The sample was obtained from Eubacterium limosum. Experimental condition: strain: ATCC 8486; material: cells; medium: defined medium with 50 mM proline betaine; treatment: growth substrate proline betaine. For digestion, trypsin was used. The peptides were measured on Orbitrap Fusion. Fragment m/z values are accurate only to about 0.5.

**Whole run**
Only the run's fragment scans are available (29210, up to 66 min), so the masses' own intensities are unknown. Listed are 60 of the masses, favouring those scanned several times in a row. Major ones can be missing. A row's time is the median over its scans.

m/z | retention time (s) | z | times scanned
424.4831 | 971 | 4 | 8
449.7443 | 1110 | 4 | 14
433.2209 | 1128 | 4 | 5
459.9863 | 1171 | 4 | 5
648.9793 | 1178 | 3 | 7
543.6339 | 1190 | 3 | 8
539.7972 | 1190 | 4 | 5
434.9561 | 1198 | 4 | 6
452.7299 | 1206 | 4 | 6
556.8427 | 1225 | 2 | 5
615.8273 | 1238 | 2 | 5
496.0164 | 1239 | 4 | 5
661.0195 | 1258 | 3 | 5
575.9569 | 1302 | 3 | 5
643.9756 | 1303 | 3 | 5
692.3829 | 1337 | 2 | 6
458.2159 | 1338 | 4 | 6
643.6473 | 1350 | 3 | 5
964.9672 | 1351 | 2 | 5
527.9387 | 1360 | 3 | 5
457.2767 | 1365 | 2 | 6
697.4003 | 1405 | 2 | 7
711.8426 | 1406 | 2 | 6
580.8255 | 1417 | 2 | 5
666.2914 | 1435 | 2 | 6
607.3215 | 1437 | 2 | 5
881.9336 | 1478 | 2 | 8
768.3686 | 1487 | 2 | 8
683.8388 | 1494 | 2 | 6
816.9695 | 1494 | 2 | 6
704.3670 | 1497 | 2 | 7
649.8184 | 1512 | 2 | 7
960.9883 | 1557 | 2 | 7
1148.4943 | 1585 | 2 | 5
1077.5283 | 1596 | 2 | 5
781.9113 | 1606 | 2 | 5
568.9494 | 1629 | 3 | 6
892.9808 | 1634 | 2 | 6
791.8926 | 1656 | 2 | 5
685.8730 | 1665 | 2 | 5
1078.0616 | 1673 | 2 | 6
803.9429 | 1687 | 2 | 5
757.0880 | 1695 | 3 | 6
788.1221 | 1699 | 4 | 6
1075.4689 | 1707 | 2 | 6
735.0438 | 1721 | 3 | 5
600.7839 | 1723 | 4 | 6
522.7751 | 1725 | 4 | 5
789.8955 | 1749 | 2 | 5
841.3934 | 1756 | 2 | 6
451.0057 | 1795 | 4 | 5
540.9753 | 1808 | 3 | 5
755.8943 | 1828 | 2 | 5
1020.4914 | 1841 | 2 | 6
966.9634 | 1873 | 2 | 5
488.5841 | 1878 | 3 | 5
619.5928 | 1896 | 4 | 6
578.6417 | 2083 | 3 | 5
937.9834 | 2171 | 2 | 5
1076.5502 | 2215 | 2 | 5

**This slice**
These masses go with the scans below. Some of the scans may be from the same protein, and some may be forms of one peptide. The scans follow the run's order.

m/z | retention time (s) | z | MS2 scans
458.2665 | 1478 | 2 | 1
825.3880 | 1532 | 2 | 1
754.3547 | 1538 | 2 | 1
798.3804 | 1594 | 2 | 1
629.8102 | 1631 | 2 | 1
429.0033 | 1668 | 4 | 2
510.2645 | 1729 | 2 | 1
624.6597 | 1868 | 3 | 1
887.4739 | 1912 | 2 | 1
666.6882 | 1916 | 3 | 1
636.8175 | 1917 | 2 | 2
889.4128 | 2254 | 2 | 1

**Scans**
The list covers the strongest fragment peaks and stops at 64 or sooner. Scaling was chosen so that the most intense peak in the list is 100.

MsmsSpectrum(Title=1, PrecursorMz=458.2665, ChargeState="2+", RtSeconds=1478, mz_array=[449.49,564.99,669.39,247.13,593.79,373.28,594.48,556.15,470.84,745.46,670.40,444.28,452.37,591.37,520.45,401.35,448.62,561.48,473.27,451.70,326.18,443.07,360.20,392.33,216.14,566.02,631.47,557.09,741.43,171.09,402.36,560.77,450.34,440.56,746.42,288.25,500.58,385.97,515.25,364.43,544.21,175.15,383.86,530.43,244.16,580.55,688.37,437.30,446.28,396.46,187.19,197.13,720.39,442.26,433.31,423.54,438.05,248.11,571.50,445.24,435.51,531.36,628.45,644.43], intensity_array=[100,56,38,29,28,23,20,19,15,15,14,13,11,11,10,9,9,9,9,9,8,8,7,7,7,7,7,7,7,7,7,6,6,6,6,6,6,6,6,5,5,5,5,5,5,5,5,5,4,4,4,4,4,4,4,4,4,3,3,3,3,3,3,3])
Peptide call: GLNTELLR [confident, 99%]
Marked peaks:
* 171.09 = b2
* 175.15 = y1
* 288.25 = y2
* 373.28 = y6 2+
* 401.35 = y3
* 449.49 = parent-H2O 2+
* 515.25 = b5
* 530.43 = y4
* 628.45 = b6
* 631.47 = y5
* 741.43 = b7
* 745.46 = y6
* 746.42 = y6 iso1

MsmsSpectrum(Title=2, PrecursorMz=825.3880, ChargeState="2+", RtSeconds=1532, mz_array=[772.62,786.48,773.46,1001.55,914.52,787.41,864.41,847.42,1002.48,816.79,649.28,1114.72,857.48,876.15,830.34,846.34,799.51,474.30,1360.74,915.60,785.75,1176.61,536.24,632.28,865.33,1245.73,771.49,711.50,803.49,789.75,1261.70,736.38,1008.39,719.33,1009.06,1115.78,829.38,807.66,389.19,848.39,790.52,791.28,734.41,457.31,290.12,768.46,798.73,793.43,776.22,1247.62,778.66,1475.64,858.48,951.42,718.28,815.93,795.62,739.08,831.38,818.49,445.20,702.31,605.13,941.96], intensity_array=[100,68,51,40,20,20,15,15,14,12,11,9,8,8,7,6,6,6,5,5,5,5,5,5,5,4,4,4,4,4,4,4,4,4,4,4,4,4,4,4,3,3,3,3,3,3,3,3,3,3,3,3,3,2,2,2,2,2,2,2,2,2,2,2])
Peptide call: NNC(cam)FISGAPSQAIDR [confident, 99%]
Marked peaks:
* 290.12 = y2
* 389.19 = b3
* 457.31 = y4-NH3
* 474.30 = y4
* 536.24 = b4
* 632.28 = b5-NH3
* 649.28 = b5
* 711.50 = y13 2+
* 718.28 = b6-H2O
* 719.33 = b6-NH3
* 736.38 = b6
* 786.48 = y7
* 787.41 = y7 iso1
* 793.43 = b7
* 846.34 = b8-H2O
* 847.42 = b8-NH3
* 848.39 = b8-NH3 iso1
* 857.48 = y8
* 858.48 = y8 iso1
* 864.41 = b8
* 865.33 = b8 iso1
* 914.52 = y9
* 915.60 = y9 iso1
* 1001.55 = y10
* 1002.48 = y10 iso1
* 1114.72 = y11
* 1115.78 = y11 iso1
* 1176.61 = b11
* 1247.62 = b12
* 1261.70 = y12
* 1360.74 = b13
* 1475.64 = b14

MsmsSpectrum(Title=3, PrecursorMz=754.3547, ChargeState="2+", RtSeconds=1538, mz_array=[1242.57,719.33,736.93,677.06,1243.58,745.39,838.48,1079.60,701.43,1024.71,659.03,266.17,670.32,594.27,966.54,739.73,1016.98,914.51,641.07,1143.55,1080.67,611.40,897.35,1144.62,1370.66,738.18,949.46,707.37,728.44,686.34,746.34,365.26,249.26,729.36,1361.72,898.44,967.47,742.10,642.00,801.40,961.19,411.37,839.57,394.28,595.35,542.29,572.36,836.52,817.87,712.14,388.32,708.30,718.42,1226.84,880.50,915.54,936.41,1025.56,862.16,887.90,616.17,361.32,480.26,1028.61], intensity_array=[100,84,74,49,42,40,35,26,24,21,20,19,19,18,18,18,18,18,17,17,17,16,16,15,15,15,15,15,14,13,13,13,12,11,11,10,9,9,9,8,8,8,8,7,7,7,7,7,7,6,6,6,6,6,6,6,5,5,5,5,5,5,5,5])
Peptide call: HQYLQMINDSMK [confident, 99%]
Marked peaks:
* 249.26 = b2-NH3
* 266.17 = b2
* 365.26 = y3
* 480.26 = y4
* 542.29 = b4
* 572.36 = b9 2+
* 594.27 = y5
* 595.35 = y5 iso1
* 670.32 = b5
* 677.06 = y11-H2O 2+
* 707.37 = y6
* 708.30 = y6 iso1
* 745.39 = parent-H2O 2+
* 801.40 = b6
* 838.48 = y7
* 839.57 = y7 iso1
* 914.51 = b7
* 915.54 = b7 iso1
* 949.46 = y8-NH3
* 966.54 = y8
* 967.47 = y8 iso1
* 1028.61 = b8
* 1079.60 = y9
* 1080.67 = y9 iso1
* 1143.55 = b9
* 1144.62 = b9 iso1
* 1242.57 = y10
* 1243.58 = y10 iso1
* 1361.72 = b11
* 1370.66 = y11

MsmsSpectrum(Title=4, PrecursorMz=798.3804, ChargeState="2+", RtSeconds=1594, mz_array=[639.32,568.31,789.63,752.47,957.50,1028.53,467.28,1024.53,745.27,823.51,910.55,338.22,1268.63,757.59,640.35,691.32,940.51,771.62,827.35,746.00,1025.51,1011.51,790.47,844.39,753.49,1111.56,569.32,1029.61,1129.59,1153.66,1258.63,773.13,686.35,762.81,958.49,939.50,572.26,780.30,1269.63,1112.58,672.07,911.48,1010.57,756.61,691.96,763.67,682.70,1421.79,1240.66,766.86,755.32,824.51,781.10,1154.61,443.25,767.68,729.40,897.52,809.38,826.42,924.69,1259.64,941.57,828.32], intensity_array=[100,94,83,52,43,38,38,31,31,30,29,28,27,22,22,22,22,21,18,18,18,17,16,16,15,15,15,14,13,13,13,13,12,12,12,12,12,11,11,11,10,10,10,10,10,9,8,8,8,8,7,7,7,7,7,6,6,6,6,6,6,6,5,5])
Peptide call: VDIDENSALATEYR [confident, 99%]
Marked peaks:
* 338.22 = y2
* 443.25 = b4
* 467.28 = y3
* 568.31 = y4
* 569.32 = y4 iso1
* 572.26 = b5
* 639.32 = y5
* 640.35 = y5 iso1
* 686.35 = b6
* 691.32 = y12 2+
* 752.47 = y6
* 753.49 = y6 iso1
* 755.32 = b7-H2O
* 789.63 = parent-H2O 2+
* 823.51 = y7
* 824.51 = y7 iso1
* 826.42 = b8-H2O
* 827.35 = b8-NH3
* 828.32 = b8-NH3 iso1
* 844.39 = b8
* 910.55 = y8
* 911.48 = y8 iso1
* 939.50 = b9-H2O
* 940.51 = b9-NH3
* 941.57 = b9-NH3 iso1
* 957.50 = b9
* 958.49 = b9 iso1
* 1010.57 = b10-H2O
* 1011.51 = b10-NH3
* 1024.53 = y9
* 1025.51 = y9 iso1
* 1028.53 = b10
* 1029.61 = b10 iso1
* 1111.56 = b11-H2O
* 1129.59 = b11
* 1153.66 = y10
* 1154.61 = y10 iso1
* 1240.66 = b12-H2O
* 1258.63 = b12
* 1259.64 = b12 iso1
* 1268.63 = y11
* 1269.63 = y11 iso1
* 1421.79 = b13

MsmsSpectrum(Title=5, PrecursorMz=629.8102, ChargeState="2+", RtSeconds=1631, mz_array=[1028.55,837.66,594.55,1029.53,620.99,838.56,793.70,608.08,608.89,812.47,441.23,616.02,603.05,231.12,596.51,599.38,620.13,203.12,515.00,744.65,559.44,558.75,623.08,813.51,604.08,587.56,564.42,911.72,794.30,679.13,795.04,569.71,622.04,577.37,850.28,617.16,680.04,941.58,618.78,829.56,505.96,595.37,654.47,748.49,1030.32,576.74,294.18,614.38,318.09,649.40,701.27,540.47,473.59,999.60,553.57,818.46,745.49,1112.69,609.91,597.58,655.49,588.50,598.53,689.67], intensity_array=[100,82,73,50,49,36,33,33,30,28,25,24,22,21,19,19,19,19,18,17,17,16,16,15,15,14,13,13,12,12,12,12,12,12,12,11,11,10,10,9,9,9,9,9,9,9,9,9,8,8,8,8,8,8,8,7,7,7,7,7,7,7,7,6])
Peptide call: MVSEGQSVFFK [confident, 99%]
Marked peaks:
* 203.12 = a2
* 231.12 = b2
* 294.18 = y2
* 318.09 = b3
* 441.23 = y3
* 515.00 = y9 2+
* 540.47 = y4
* 564.42 = y10 2+
* 614.38 = b6-H2O
* 620.99 = parent-H2O 2+
* 701.27 = b7-H2O
* 812.47 = y7
* 813.51 = y7 iso1
* 818.46 = b8
* 941.58 = y8
* 1028.55 = y9
* 1029.53 = y9 iso1
* 1112.69 = b10

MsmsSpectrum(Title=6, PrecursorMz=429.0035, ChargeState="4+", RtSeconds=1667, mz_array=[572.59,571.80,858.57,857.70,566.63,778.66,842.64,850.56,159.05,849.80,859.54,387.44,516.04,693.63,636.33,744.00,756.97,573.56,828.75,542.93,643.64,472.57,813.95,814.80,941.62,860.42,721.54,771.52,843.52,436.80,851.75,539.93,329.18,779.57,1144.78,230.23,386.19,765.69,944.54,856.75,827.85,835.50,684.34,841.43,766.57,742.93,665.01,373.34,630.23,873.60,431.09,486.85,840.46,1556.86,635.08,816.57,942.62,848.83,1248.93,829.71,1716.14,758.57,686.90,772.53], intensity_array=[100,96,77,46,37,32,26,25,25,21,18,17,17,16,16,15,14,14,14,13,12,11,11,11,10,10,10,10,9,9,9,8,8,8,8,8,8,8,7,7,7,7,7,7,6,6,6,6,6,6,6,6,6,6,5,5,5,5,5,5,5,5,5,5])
Peptide call: no reliable match

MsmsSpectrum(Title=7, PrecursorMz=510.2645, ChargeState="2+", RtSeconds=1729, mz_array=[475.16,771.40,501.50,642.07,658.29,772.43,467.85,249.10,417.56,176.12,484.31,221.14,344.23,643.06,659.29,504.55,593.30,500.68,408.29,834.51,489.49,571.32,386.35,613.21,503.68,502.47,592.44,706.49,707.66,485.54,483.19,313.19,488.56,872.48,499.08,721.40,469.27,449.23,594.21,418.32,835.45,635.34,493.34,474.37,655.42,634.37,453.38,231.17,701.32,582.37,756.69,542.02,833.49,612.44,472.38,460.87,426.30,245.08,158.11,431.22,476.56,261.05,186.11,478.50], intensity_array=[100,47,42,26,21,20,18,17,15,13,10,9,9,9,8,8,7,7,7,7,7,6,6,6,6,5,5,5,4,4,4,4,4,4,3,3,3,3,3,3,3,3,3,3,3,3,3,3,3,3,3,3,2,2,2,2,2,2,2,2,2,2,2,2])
Peptide call: FTISYFNK [confident, 99%]
Marked peaks:
* 221.14 = a2
* 231.17 = b2-H2O
* 249.10 = b2
* 261.05 = y2
* 344.23 = b3-H2O
* 408.29 = y3
* 431.22 = b4-H2O
* 449.23 = b4
* 501.50 = parent-H2O 2+
* 571.32 = y4
* 612.44 = b5
* 658.29 = y5
* 659.29 = y5 iso1
* 771.40 = y6
* 772.43 = y6 iso1
* 872.48 = y7

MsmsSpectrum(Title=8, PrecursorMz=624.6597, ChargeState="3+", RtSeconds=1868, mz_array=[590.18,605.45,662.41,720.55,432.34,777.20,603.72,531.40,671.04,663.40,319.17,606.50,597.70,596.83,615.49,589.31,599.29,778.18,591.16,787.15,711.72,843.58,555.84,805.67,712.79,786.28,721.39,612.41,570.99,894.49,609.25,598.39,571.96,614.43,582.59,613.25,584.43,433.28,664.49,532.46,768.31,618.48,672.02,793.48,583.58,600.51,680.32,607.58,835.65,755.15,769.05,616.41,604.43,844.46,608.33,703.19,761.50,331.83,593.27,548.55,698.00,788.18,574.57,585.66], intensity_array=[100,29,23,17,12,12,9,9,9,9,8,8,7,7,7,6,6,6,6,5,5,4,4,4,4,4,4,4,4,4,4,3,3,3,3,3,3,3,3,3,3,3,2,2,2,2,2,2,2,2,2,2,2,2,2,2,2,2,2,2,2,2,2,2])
Peptide call: NALFHANLDNVMVIGSR selected as M+1 [confident, 99%]
Marked peaks:
* 319.17 = y3
* 432.34 = y4
* 433.28 = y4 iso1
* 531.40 = y5
* 532.46 = y5 iso1
* 605.45 = b11 2+
* 662.41 = y6
* 663.40 = y6 iso1
* 671.04 = b12 2+
* 720.55 = b13 2+
* 777.20 = b14 2+

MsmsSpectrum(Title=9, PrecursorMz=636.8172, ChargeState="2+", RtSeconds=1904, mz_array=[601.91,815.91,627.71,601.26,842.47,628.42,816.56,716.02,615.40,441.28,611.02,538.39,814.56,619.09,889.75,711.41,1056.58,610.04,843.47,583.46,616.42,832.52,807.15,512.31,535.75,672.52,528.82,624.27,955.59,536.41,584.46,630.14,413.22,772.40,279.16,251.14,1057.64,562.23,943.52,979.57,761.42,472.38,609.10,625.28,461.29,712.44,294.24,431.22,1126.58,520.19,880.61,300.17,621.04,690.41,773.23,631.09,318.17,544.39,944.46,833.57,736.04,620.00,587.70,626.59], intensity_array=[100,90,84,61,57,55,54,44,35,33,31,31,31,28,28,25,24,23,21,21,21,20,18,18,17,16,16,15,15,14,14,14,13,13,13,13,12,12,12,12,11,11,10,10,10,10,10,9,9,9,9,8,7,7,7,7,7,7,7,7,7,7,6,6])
Peptide call: unknown

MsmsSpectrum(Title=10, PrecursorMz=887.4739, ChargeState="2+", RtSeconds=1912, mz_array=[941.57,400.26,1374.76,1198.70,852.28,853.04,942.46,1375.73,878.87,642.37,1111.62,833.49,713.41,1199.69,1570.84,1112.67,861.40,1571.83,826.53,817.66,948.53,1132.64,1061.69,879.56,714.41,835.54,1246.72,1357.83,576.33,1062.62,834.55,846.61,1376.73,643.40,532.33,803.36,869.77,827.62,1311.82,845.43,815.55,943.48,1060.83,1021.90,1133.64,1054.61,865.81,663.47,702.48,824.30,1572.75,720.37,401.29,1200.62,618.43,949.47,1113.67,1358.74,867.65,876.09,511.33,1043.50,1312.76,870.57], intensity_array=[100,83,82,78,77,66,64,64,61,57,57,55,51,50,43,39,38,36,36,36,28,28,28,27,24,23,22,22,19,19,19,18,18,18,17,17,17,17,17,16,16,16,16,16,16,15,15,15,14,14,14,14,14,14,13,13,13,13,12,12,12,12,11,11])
Peptide call: YLADLSGIDLANQPVGK [confident, 99%]
Marked peaks:
* 400.26 = y4
* 401.29 = y4 iso1
* 511.33 = y5-NH3
* 576.33 = b5
* 642.37 = y6
* 643.40 = y6 iso1
* 663.47 = b6
* 702.48 = b7-H2O
* 713.41 = y7
* 714.41 = y7 iso1
* 720.37 = b7
* 815.55 = b8-H2O
* 826.53 = y8
* 827.62 = y8 iso1
* 833.49 = b8
* 834.55 = b8 iso1
* 878.87 = parent-H2O 2+
* 941.57 = y9
* 942.46 = y9 iso1
* 948.53 = b9
* 949.47 = b9 iso1
* 1043.50 = b10-H2O
* 1054.61 = y10
* 1061.69 = b10
* 1062.62 = b10 iso1
* 1111.62 = y11
* 1112.67 = y11 iso1
* 1132.64 = b11
* 1133.64 = b11 iso1
* 1198.70 = y12
* 1199.69 = y12 iso1
* 1246.72 = b12
* 1311.82 = y13
* 1312.76 = y13 iso1
* 1374.76 = b13
* 1375.73 = b13 iso1
* 1570.84 = b15
* 1571.83 = b15 iso1

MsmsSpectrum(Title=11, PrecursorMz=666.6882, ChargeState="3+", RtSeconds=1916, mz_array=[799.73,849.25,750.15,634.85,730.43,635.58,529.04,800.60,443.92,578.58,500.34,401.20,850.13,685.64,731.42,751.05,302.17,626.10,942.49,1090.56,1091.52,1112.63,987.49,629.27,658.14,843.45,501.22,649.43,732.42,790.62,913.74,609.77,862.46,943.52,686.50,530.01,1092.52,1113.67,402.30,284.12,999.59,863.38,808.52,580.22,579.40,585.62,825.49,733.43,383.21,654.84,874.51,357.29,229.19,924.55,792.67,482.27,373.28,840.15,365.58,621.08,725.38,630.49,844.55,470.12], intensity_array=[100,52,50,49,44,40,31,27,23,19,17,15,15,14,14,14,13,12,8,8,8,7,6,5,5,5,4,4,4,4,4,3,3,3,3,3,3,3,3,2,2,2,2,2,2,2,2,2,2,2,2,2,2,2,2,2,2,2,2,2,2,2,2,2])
Peptide call: DGEVVETLVGLRPESELR [confident, 99%]
Marked peaks:
* 284.12 = b3-H2O
* 302.17 = b3
* 383.21 = b4-H2O
* 401.20 = b4
* 402.30 = b4 iso1
* 443.92 = y7 2+
* 529.04 = y9 2+
* 578.58 = y10 2+
* 626.10 = b12-H2O 2+ or y11-H2O 2+
* 629.27 = b6
* 634.85 = b12 2+ or y11 2+
* 685.64 = y12 2+
* 730.43 = y6
* 731.42 = y6 iso1
* 750.15 = y13 2+
* 799.73 = y14 2+
* 825.49 = b8-H2O
* 843.45 = b8
* 844.55 = b8 iso1
* 849.25 = y15 2+
* 913.74 = y16 2+
* 924.55 = b9-H2O
* 942.49 = b9
* 943.52 = b9 iso1
* 1112.63 = b11
* 1113.67 = b11 iso1

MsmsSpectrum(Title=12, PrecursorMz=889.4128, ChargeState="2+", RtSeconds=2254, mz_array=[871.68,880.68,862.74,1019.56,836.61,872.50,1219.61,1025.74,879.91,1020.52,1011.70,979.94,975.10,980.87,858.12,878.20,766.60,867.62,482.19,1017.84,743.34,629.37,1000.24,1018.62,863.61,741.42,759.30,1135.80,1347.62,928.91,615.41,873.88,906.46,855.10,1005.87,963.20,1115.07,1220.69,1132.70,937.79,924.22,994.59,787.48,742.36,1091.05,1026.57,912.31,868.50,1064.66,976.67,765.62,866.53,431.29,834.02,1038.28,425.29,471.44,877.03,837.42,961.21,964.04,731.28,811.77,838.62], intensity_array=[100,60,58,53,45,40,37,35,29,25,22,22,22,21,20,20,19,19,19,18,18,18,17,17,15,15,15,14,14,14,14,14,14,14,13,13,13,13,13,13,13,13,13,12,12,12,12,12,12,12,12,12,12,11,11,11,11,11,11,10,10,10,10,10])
Peptide call: GEMLQSIFENFGSYR [confident, 99%]
Marked peaks:
* 425.29 = y3
* 431.29 = b4
* 482.19 = y4
* 629.37 = y5 or b6-NH3
* 741.42 = b7-H2O
* 743.34 = y6
* 759.30 = b7
* 880.68 = parent-H2O 2+
* 906.46 = b8
* 1019.56 = y8
* 1020.52 = y8 iso1
* 1132.70 = y9
* 1219.61 = y10
* 1220.69 = y10 iso1
* 1347.62 = y11

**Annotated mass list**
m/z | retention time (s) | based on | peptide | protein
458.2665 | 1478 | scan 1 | GLNTELLR | Bacterial toxin RNase RnlA/LsoA DBD domain-containing protein (A0ABT5UIH3)
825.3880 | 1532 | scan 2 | NNC(cam)FISGAPSQAIDR | Bacterial toxin RNase RnlA/LsoA DBD domain-containing protein (A0ABT5UIH3)
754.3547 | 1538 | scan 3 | HQYLQMINDSMK | Bacterial toxin RNase RnlA/LsoA DBD domain-containing protein (A0ABT5UIH3)
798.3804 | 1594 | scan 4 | VDIDENSALATEYR | trxA
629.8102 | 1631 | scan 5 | MVSEGQSVFFK | Bacterial toxin RNase RnlA/LsoA DBD domain-containing protein (A0ABT5UIH3)
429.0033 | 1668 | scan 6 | not assigned | -
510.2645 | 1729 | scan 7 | FTISYFNK | Bacterial toxin RNase RnlA/LsoA DBD domain-containing protein (A0ABT5UIH3)
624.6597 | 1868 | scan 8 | NALFHANLDNVMVIGSR selected as M+1 | Bacterial toxin RNase RnlA/LsoA DBD domain-containing protein (A0ABT5UIH3)
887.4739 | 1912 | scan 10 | YLADLSGIDLANQPVGK | Bacterial toxin RNase RnlA/LsoA DBD domain-containing protein (A0ABT5UIH3)
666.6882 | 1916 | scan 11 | DGEVVETLVGLRPESELR | trxA
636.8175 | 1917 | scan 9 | not assigned | -
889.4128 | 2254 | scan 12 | GEMLQSIFENFGSYR | Bacterial toxin RNase RnlA/LsoA DBD domain-containing protein (A0ABT5UIH3)

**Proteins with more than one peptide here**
- Scans 1, 2, 3, 5, 7, 8, 10 and 12: 8 peptides of Bacterial toxin RNase RnlA/LsoA DBD domain-containing protein (PTZ04_00430, A0ABT5UIH3). These scans cover residues 40-54, 113-120, 325-335, 347-354, 438-454 and 464-507 of its 537 residues.
- Scans 4 and 11: 2 peptides of Thioredoxin (trxA, A0AAC9QRG8). These scans cover residues 56-69 and 81-98 of its 107 residues.